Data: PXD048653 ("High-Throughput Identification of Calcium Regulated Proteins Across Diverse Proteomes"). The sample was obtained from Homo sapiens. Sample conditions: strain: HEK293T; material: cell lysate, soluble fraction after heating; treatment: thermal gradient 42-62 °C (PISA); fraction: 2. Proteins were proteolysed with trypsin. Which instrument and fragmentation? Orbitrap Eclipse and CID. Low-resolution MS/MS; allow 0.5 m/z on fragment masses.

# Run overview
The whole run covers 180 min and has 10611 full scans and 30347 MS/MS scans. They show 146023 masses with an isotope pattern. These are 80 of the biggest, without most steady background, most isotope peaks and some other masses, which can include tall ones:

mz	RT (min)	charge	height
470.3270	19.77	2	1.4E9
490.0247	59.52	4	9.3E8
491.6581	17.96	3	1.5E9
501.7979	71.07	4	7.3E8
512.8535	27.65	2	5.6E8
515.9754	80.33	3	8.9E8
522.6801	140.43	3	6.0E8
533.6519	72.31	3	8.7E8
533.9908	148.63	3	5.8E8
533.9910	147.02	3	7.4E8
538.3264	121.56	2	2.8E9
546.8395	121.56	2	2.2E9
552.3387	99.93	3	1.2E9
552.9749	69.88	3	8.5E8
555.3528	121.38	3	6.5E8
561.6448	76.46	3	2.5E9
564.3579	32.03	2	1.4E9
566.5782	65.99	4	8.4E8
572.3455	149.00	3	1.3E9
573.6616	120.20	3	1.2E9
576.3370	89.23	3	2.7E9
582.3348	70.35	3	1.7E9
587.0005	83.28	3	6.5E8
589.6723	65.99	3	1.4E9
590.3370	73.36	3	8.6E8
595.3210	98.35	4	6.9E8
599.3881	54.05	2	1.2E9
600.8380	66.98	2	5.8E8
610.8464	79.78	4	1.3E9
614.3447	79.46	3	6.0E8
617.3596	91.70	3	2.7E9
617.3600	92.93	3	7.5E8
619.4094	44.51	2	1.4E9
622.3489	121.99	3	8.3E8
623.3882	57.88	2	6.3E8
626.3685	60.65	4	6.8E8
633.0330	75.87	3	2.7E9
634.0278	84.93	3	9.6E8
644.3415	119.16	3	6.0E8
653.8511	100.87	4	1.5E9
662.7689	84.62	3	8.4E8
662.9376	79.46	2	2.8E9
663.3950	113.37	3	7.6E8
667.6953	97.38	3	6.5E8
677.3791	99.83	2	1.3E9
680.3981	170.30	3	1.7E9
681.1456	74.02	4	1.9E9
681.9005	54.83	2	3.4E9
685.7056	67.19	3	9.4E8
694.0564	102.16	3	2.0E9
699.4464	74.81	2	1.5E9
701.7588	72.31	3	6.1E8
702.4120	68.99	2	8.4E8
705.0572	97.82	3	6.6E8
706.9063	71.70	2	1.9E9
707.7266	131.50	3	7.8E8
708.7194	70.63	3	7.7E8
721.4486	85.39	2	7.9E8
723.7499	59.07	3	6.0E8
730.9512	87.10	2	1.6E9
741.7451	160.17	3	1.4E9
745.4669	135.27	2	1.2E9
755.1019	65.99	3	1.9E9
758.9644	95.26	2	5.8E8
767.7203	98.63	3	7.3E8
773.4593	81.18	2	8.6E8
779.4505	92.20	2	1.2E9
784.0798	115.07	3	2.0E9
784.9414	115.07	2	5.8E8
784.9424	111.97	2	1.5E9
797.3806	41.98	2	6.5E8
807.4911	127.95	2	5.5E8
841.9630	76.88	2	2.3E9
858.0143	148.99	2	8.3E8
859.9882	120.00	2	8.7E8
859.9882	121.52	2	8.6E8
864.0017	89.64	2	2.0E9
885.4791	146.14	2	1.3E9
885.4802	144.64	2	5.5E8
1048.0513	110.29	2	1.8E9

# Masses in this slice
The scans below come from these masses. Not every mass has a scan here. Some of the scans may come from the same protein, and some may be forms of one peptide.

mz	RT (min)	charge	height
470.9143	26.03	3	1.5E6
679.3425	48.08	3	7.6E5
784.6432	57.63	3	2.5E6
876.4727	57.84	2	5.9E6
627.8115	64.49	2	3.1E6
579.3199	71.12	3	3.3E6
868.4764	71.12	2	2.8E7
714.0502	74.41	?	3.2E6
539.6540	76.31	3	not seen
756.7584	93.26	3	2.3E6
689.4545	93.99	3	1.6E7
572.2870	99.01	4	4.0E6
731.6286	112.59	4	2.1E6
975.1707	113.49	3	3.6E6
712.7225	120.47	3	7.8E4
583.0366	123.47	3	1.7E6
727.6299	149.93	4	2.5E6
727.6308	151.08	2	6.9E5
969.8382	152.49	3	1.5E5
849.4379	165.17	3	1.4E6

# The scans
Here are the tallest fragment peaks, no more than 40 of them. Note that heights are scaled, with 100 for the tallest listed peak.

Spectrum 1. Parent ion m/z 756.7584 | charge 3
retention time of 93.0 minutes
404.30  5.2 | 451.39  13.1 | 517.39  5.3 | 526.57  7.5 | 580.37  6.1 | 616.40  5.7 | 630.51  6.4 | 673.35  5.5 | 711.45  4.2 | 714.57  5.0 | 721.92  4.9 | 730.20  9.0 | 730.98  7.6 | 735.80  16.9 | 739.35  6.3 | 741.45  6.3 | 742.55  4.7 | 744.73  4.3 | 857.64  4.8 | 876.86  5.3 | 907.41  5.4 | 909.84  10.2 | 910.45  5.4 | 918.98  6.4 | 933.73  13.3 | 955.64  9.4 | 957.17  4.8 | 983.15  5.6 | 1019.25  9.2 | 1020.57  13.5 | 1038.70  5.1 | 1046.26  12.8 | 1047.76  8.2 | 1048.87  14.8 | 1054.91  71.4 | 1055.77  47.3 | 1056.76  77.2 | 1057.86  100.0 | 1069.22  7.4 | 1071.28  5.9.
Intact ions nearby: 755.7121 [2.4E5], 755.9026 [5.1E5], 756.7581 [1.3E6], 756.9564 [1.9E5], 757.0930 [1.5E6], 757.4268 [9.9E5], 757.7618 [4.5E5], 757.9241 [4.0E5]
Peptide call: (tmtpro)-VIIWREENGTWEK(tmtpro)
Reliability: probable
From: Protein SEC13 homolog (SEC13, P55735)
Fragment annotation:
b1 404.30
y1 451.39
b2 517.39
y2 580.37
b3 630.51
b12^2 909.84
b5-17 955.64
y6-18 1020.57
y6 1038.70

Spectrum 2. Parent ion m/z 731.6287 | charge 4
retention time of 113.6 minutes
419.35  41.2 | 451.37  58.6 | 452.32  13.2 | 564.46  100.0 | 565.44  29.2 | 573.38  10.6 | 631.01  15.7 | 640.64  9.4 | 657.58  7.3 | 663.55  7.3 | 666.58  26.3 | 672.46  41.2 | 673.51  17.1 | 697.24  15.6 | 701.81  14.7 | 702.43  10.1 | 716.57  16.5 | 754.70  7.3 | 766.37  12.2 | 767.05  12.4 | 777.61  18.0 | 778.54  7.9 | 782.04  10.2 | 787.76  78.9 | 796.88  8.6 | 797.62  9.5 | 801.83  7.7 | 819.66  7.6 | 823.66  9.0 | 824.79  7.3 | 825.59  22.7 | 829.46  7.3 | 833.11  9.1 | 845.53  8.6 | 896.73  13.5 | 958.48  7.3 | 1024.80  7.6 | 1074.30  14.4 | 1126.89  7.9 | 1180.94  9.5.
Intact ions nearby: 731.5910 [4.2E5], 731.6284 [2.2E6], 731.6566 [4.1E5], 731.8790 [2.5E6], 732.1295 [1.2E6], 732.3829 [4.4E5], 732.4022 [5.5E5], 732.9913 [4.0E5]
Peptide call: (tmtpro)-NPGVGN(deam)GDDEAAELM(ox)QQVNVLK(tmtpro)
Reliability: favoured
From: Microtubule-associated protein RP/EB family member 1 (MAPRE1, Q15691), if the peptide is right
Fragment annotation:
b1 419.35
y1 451.37
y1 13C 452.32
y2 564.46
y2 13C 565.44
b3 573.38
b10^2 631.01
y8^2 640.64
b11-18^2 657.58
y3 663.55
b11^2 666.58
b4 672.46
b4 13C 673.51
y9^2 697.24
b12^2 701.81
b13^2 766.37
y4 777.61
y4 13C 778.54
y11^2 796.88
b15^2 896.73
b17^2 1024.80
b18^2 1074.30
y18^2 1126.89
b20^2 1180.94

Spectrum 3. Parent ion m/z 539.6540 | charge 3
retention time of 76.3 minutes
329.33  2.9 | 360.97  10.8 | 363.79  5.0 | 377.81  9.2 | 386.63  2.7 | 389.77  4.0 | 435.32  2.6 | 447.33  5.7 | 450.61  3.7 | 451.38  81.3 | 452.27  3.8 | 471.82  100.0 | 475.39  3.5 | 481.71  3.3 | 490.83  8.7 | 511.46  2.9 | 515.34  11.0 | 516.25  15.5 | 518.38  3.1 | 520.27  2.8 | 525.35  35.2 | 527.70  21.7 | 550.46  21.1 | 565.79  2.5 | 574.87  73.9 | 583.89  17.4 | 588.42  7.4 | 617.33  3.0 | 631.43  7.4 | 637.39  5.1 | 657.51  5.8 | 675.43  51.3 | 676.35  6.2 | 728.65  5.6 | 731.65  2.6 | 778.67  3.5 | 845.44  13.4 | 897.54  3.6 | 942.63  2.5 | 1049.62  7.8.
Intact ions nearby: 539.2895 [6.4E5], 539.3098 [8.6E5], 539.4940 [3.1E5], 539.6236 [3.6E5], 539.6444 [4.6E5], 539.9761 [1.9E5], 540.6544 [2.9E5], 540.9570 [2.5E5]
Peptide call: (tmtpro)-NVLFDSSVK(tmtpro)
Reliability: secure
From: Folliculin-interacting protein 1 (FNIP1, Q8TF40)
Fragment annotation:
b4^2 389.77
b5^2 447.33
y1 451.38
y1 13C 452.27
b6^2 490.83
b2 518.38
b7-18^2 525.35
y2 or y7^2 550.46
b8-18^2 574.87
b8^2 583.89
b3 631.43
y3 637.39
b4 778.67
b7-18 1049.62

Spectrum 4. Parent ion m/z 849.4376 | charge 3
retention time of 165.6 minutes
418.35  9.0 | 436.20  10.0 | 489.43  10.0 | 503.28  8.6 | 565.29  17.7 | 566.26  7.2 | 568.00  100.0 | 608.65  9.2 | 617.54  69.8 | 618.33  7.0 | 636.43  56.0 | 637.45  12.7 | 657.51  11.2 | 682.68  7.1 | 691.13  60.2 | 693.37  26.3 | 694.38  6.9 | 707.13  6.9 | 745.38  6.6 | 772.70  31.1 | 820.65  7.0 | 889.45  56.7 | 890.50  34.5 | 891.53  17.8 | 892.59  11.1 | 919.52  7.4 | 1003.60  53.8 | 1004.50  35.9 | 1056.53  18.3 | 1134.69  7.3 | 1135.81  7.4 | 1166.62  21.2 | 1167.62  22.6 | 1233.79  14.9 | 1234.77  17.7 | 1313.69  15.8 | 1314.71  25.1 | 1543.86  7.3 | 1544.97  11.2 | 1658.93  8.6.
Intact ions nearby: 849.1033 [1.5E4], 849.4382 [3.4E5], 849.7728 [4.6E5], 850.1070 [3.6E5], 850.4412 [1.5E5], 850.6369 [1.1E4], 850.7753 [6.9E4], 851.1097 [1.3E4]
Peptide call: (tmtpro)-IAFPSANEVFYNPVQEFNR
Reliability: secure
From: tRNA (guanine(26)-N(2))-dimethyltransferase (TRMT1, Q9NXH9)
Fragment annotation:
b1 418.35
y3 436.20
b2 489.43
b7^2 503.28
y4 565.29
y4 13C 566.26
b8^2 568.00
b9-18^2 608.65
b9^2 617.54
b3 636.43
b3 13C 637.45
y10^2 657.51
b10^2 691.13
y5 693.37
y5 13C 694.38
y11^2 707.13
b11^2 772.70
y7 889.45
y7 13C 890.50
y8 1003.60
y8 13C 1004.50
b8 1134.69
y9 1166.62
b9 1233.79
y10 1313.69
b11 1543.86

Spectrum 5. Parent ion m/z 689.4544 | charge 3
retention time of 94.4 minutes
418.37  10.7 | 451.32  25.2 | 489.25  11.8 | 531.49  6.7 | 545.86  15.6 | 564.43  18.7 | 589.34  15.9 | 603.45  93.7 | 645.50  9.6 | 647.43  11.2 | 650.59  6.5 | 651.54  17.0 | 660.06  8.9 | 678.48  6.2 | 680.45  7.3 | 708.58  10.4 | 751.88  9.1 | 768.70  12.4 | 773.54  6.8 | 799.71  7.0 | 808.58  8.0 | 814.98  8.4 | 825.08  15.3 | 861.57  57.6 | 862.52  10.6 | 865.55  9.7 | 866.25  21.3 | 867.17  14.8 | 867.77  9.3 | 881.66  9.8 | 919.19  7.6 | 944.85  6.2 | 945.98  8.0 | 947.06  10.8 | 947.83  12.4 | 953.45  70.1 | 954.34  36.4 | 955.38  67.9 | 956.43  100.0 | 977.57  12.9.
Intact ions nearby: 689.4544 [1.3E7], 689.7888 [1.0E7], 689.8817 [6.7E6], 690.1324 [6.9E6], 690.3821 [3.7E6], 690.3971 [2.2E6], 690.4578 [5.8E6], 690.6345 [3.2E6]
Peptide call: (tmtpro)-LLNQK(tmtpro)PLSLK(tmtpro)
Reliability: secure
From: E3 ubiquitin-protein ligase LRSAM1 (LRSAM1, Q6UWE0)
Fragment annotation:
b1 418.37
y1 451.32
b2 531.49
y2 564.43
b5^2 603.45
b3 645.50
y6^2 647.43
y3 651.54
b7^2 708.58
b8^2 751.88
y8^2 768.70
b4 773.54
b9-18^2 799.71
b9^2 808.58
y9^2 825.08
y5 861.57
y5 13C 862.52

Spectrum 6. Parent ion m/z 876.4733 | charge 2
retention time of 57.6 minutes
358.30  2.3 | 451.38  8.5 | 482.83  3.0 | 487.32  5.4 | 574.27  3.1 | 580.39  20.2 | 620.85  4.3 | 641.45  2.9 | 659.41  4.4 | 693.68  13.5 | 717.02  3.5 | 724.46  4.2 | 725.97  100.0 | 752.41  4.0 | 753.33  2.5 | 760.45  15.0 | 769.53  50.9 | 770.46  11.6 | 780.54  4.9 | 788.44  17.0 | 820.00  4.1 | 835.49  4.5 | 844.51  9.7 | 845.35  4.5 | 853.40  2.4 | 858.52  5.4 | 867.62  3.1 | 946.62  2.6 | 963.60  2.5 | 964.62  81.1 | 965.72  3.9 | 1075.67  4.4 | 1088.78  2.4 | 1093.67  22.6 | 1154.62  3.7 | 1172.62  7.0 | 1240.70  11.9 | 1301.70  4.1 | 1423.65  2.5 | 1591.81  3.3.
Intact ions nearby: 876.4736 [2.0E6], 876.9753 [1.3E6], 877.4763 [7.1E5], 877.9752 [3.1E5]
Peptide call: ITSPLM(ox)EPSSIEK(tmtpro)
Reliability: secure
From: Proteasome subunit alpha type-5 (PSMA5, P28066)
Fragment annotation:
y1 451.38
y6^2 482.83
y2 580.39
y8^2 620.85
b6-18 641.45
b6 659.41
y3 693.68
y10-18^2 717.02
y10^2 725.97
a7 or y11-18^2 760.45
y11^2 769.53
y4 780.54
b7 788.44
y12^2 820.00
y6-18 946.62
y6 964.62
y6 13C 965.72
y7-18 1075.67
y7 1093.67
b11-18 1154.62
b11 1172.62
y8 1240.70
b12 1301.70

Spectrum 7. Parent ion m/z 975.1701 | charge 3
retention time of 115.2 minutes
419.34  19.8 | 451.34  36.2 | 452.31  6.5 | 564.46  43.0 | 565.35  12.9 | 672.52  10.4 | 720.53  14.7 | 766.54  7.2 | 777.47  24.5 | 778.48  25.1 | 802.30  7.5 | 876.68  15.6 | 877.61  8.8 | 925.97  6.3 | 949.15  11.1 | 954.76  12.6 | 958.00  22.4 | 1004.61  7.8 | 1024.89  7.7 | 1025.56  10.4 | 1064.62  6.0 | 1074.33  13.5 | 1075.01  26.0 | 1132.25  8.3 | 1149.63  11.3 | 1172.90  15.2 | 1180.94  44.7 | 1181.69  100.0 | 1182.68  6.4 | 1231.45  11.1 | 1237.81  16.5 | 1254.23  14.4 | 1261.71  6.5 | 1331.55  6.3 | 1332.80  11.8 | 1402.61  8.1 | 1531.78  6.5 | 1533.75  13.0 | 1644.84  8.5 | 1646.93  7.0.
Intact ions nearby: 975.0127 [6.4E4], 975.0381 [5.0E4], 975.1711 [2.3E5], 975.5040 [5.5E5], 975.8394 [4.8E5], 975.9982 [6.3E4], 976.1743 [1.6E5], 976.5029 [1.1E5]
Peptide call: (tmtpro)-NPGVGN(deam)GDDEAAELM(ox)QQVNVLK(tmtpro)
Reliability: probable
From: Microtubule-associated protein RP/EB family member 1 (MAPRE1, Q15691)
Fragment annotation:
b1 419.34
y1 451.34
y1 13C 452.31
y2 564.46
y2 13C 565.35
b4 672.52
b13^2 766.54
y4 777.47
y5 876.68
y5 13C 877.61
y14^2 954.76
y6 1004.61
b17^2 1024.89
b18^2 1074.33
b20^2 1180.94
y8-18 1261.71
b11 1331.55
b12 1402.61
b13 1531.78
b14 1644.84
y12-17 1646.93

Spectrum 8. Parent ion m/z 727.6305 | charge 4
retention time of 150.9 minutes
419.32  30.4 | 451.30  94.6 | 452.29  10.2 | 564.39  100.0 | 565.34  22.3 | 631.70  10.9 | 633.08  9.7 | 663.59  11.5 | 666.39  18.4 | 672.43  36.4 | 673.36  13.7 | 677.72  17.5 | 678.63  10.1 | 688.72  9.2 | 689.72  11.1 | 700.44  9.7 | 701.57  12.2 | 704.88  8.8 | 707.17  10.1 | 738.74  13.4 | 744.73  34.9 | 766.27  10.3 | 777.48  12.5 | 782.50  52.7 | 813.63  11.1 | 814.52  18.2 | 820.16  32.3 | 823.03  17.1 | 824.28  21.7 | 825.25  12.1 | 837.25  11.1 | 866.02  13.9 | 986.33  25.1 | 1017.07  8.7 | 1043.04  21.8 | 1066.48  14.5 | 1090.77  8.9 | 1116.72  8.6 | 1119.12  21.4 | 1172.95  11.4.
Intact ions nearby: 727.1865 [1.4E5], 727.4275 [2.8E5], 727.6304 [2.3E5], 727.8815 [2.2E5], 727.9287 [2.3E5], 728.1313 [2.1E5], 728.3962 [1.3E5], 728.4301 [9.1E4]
Compared with scan 7, this peptide measures about 16.00 Da lighter. Recurring here: scan 7's b1, b4, b13^2, y1, y2 and y4. Moved by the same mass, divided by the ion's charge: that scan's b18^2 to 1066.48.
Peptide call: (tmtpro)-NPGVGN(deam)GDDEAAELMQQVNVLK(tmtpro)
Reliability: favoured
Lower-ranked matches: (tmtpro)-N(deam)PGVGNGDDEAAELMQQVNVLK(tmtpro), outside chance
From: Microtubule-associated protein RP/EB family member 1 (MAPRE1, Q15691)
Fragment annotation for the leading candidate:
b1 419.32
y1 451.30
y1 13C 452.29
y2 564.39
y2 13C 565.34
y3 663.59
b11^2 666.39
b4 672.43
b4 13C 673.36
b13^2 766.27
y4 777.48
b14^2 823.03
b18^2 1066.48

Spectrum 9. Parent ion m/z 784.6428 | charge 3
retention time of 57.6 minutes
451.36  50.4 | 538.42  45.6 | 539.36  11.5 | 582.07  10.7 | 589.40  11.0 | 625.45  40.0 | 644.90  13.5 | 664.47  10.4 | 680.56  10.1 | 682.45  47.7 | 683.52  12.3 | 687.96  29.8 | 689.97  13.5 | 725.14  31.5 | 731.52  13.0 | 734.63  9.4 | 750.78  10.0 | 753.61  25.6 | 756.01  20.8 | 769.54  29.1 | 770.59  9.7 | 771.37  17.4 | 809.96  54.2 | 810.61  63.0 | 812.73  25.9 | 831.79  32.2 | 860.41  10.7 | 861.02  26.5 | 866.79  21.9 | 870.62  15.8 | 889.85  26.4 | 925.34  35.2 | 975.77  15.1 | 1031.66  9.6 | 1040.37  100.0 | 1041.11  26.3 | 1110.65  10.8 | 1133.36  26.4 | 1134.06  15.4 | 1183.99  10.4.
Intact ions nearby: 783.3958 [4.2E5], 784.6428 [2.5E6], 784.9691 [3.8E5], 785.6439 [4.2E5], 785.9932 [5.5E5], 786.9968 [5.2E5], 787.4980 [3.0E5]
Peptide call: unassigned

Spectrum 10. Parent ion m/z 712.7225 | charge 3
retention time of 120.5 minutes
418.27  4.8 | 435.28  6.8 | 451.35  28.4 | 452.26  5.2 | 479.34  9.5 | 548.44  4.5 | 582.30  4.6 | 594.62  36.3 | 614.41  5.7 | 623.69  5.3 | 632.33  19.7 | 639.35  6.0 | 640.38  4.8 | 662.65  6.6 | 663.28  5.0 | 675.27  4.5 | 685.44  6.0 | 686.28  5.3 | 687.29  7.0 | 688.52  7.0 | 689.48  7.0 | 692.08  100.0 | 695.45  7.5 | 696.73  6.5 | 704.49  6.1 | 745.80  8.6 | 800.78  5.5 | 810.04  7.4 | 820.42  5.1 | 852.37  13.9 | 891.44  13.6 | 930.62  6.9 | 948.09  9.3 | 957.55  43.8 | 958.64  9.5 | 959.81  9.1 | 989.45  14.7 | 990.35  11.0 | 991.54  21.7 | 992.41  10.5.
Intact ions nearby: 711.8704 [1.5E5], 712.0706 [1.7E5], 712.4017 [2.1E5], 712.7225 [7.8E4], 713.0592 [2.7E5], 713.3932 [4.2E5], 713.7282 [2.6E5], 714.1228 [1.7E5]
Peptide call: none found

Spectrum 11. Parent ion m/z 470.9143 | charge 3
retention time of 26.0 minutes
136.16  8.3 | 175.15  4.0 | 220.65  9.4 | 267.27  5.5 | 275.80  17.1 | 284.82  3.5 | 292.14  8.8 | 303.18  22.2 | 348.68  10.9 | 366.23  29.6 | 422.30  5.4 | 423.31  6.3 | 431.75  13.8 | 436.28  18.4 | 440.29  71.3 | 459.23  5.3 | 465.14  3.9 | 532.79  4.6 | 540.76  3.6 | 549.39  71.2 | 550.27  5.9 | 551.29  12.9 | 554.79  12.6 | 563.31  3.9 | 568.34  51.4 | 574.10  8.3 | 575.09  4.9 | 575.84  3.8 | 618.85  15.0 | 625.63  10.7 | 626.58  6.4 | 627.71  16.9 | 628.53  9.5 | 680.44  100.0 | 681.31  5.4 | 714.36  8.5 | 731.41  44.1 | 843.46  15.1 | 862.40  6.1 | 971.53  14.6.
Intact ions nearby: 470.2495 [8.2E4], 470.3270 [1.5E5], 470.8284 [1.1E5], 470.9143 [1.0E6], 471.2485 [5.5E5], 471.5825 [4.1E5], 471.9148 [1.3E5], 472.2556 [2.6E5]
Peptide call: (tmtpro)-MLMYQHQR
Reliability: secure
From: tRNA (guanine(26)-N(2))-dimethyltransferase (TRMT1, Q9NXH9)
Fragment annotation:
immonium Y 136.16
y1 175.15
y3^2 220.65
y4^2 284.82
y2 303.18
y5^2 366.23
y6^2 431.75
b1 436.28
y3 440.29
parent-18^3 465.14
b2 549.39
b2 13C 550.27
y4-17 551.29
b6^2 554.79
y4 568.34
b7^2 618.85
b3 680.44
b3 13C 681.31
y5-17 714.36
y5 731.41
b4 843.46
y6 862.40
b5 971.53

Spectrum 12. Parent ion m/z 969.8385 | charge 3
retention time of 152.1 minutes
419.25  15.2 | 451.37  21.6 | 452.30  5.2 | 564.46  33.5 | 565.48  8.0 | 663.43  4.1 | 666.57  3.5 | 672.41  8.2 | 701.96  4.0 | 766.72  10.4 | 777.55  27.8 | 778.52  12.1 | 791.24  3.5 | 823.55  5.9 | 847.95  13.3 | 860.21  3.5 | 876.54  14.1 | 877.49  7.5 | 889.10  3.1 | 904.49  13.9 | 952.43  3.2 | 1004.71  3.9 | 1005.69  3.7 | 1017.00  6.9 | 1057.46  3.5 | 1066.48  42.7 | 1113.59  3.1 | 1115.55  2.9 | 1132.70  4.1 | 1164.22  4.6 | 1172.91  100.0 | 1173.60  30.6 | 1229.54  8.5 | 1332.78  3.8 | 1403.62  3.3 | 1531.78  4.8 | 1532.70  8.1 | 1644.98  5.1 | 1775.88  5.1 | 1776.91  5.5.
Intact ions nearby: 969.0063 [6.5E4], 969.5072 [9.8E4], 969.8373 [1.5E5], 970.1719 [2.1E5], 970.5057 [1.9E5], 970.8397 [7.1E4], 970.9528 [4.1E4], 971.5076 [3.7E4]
Against scan 7, this peptide measures about 15.99 Da lighter. The peaks in common include scan 7's b13, b13^2, b14, y1, y2, y4, y5 and y6. Shifted by that mass, divided by the ion's charge: that scan's b18^2 to 1066.48, b20^2 to 1172.91.
Peptide call: (tmtpro)-NPGVGN(deam)GDDEAAELMQQVNVLK(tmtpro)
Reliability: probable
From: Microtubule-associated protein RP/EB family member 1 (MAPRE1, Q15691)
Fragment annotation:
b1 419.25
y1 451.37
y1 13C 452.30
y2 564.46
y2 13C 565.48
y3 663.43
b11^2 666.57
b4 672.41
b12^2 701.96
b13^2 766.72
y4 777.55
y4 13C 778.52
y5 876.54
y5 13C 877.49
y13^2 889.10
b16^2 952.43
y6 1004.71
b18^2 1066.48
b9-18 1113.59
y7 1132.70
b20^2 1172.91
b21^2 1229.54
b13 1531.78
b14 1644.98
b15 1775.88

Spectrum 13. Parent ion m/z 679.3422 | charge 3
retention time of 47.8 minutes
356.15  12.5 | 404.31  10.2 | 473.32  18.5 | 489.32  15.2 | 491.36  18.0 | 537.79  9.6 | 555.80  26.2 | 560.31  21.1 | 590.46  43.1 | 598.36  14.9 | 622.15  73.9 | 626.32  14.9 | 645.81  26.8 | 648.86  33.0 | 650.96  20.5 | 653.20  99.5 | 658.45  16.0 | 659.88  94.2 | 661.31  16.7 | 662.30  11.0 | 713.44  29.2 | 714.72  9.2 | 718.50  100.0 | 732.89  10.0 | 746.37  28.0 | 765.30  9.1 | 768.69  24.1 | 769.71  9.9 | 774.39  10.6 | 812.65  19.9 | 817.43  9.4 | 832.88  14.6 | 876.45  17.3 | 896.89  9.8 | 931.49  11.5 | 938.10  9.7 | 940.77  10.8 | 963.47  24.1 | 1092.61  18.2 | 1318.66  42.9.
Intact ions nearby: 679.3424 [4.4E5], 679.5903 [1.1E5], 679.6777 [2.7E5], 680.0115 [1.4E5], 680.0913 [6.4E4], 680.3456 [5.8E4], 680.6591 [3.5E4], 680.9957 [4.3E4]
Peptide call: (tmtpro)-VSVQPEESYSHWQR
Reliability: secure
From: Sulfite oxidase, mitochondrial (SUOX, P51687)
Fragment annotation:
b1 404.31
b2-18 or y7-18^2 473.32
y3 489.32
b2 491.36
y8-18^2 or b7^2 537.79
b3 590.46
y4 626.32
y10-18^2 650.96
b9-18^2 653.20
y10^2 659.88
y5 713.44
b4 718.50
b11^2 774.39
y6 876.45
b13^2 931.49
y7 963.47
y8 1092.61
y10 1318.66

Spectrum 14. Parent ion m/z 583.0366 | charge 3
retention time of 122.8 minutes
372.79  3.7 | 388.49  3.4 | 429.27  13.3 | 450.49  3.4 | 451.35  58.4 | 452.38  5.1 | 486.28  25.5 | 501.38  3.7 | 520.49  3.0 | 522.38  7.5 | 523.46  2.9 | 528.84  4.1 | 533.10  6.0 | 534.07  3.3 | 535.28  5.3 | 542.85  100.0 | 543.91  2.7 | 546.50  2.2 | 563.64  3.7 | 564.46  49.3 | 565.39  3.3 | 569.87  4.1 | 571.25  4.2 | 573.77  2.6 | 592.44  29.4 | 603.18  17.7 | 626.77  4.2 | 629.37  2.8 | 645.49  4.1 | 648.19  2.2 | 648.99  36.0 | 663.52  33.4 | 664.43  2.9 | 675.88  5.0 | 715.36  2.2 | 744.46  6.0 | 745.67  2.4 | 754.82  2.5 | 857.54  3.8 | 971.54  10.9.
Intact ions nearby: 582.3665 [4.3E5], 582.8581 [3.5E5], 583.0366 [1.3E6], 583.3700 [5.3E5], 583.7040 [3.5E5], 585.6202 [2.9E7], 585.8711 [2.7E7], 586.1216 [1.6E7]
Peptide call: (tmtpro)-PVQDLNIVLK(tmtpro)
Reliability: secure
From: Pseudouridylate synthase RPUSD2 (RPUSD2, Q8IZ73)
Fragment annotation:
b5^2 429.27
y1 451.35
y1 13C 452.38
b6^2 486.28
b2 501.38
b7^2 542.85
y2 564.46
y2 13C 565.39
b8^2 592.44
b3 629.37
y3-18 645.49
b9^2 648.99
y3 663.52
b4 744.46
b5 857.54
b6 971.54

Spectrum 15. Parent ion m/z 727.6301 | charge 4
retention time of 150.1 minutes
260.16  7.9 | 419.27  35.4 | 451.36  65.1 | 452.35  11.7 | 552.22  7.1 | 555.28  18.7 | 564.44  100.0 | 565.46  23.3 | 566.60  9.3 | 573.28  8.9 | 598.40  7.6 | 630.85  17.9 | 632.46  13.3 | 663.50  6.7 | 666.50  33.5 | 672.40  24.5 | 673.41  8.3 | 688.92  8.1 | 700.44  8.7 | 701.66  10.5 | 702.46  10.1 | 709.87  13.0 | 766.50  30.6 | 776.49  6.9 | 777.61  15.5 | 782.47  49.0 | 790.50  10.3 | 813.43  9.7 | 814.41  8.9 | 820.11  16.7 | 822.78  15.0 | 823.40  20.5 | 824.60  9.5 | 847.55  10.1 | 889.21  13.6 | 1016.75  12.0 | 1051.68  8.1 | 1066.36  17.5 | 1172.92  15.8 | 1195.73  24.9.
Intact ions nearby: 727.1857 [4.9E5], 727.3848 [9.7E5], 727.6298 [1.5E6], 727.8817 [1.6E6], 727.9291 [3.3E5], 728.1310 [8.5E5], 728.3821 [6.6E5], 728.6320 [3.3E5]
The same neutral mass as scan 12, in a different charge state, but 2 min earlier. Shared peaks include scan 12's b13^2, b18^2, b20^2, y1, y2, y3, y4 and y13^2.
Peptide call: (tmtpro)-NPGVGN(deam)GDDEAAELMQQVNVLK(tmtpro)
Reliability: probable
From: Microtubule-associated protein RP/EB family member 1 (MAPRE1, Q15691)
Fragment annotation:
b1 419.27
y1 451.36
y1 13C 452.35
b3-18 555.28
y2 564.44
y2 13C 565.46
b3 573.28
b10^2 630.85
y8^2 632.46
y3 663.50
b11^2 666.50
b4 672.40
b4 13C 673.41
y9^2 688.92
b13^2 766.50
y4 777.61
b14^2 822.78
y13^2 889.21
b17^2 1016.75
b18^2 1066.36
b20^2 1172.92

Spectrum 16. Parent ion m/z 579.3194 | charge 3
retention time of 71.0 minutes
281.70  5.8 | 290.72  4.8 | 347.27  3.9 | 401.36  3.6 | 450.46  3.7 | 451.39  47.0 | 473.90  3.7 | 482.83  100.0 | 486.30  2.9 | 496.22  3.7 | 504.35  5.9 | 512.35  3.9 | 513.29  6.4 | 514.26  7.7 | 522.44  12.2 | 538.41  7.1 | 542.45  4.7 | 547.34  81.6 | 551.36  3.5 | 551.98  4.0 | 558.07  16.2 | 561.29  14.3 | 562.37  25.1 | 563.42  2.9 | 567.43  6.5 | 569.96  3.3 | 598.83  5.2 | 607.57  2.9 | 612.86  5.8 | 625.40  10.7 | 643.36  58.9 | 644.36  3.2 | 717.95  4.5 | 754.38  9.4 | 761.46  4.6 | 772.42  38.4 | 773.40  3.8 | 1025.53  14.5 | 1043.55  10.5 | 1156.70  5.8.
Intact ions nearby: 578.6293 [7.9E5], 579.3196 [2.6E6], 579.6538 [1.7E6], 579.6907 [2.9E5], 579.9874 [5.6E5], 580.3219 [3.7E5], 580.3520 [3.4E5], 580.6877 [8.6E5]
Relative to scan 6, the neutral mass is about 16.00 Da lighter. The peaks in common include that scan's y1 and y6^2. Shifted by that mass, divided by the ion's charge: scan 6's b7 to 772.42, b11 to 1156.70, y8^2 to 612.86, y10^2 to 717.95, y11^2 to 761.46.
Peptide call: ITSPLMEPSSIEK(tmtpro)
Reliability: secure
From: Proteasome subunit alpha type-5 (PSMA5, P28066)
Fragment annotation:
y2^2 290.72
y3^2 347.27
y1 451.39
y6-18^2 473.90
y6^2 482.83
b5 512.35
b10-18^2 513.29
b10^2 522.44
y7-18^2 538.41
y7^2 547.34
y2-18 562.37
b11-18^2 569.96
y8^2 612.86
b6-18 625.40
b6 or b12^2 643.36
y10^2 717.95
b7-18 754.38
y11^2 761.46
b7 772.42
b7 13C 773.40
b10-18 1025.53
b10 1043.55
b11 1156.70

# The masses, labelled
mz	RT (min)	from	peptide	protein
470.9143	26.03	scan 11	(tmtpro)-MLMYQHQR	TRMT1
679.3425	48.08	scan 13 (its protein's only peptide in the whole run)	(tmtpro)-VSVQPEESYSHWQR	SUOX (rests on one peptide)
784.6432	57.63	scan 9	not assigned	-
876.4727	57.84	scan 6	ITSPLM(ox)EPSSIEK(tmtpro)	PSMA5
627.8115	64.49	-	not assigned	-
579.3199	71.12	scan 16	ITSPLMEPSSIEK(tmtpro)	PSMA5
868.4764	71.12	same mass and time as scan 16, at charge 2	ITSPLMEPSSIEK(tmtpro)	PSMA5
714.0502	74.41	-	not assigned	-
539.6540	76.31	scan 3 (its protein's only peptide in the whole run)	(tmtpro)-NVLFDSSVK(tmtpro)	FNIP1 (rests on one peptide)
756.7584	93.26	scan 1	(tmtpro)-VIIWREENGTWEK(tmtpro)	SEC13
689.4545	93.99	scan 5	(tmtpro)-LLNQK(tmtpro)PLSLK(tmtpro)	LRSAM1
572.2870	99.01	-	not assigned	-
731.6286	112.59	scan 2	(tmtpro)-NPGVGN(deam)GDDEAAELM(ox)QQVNVLK(tmtpro) (uncertain)	MAPRE1, if the peptide is right
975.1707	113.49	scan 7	(tmtpro)-NPGVGN(deam)GDDEAAELM(ox)QQVNVLK(tmtpro)	MAPRE1
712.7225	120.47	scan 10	not assigned	-
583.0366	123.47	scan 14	(tmtpro)-PVQDLNIVLK(tmtpro)	RPUSD2
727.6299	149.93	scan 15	(tmtpro)-NPGVGN(deam)GDDEAAELMQQVNVLK(tmtpro)	MAPRE1
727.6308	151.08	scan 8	(tmtpro)-NPGVGN(deam)GDDEAAELMQQVNVLK(tmtpro) (uncertain)	MAPRE1
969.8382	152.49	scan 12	(tmtpro)-NPGVGN(deam)GDDEAAELMQQVNVLK(tmtpro)	MAPRE1
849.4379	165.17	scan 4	(tmtpro)-IAFPSANEVFYNPVQEFNR	TRMT1

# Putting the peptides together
- Scans 4 and 11: 2 peptides of tRNA (guanine(26)-N(2))-dimethyltransferase (TRMT1, Q9NXH9). These scans cover residues 64-82 and 215-222 of its 659 residues.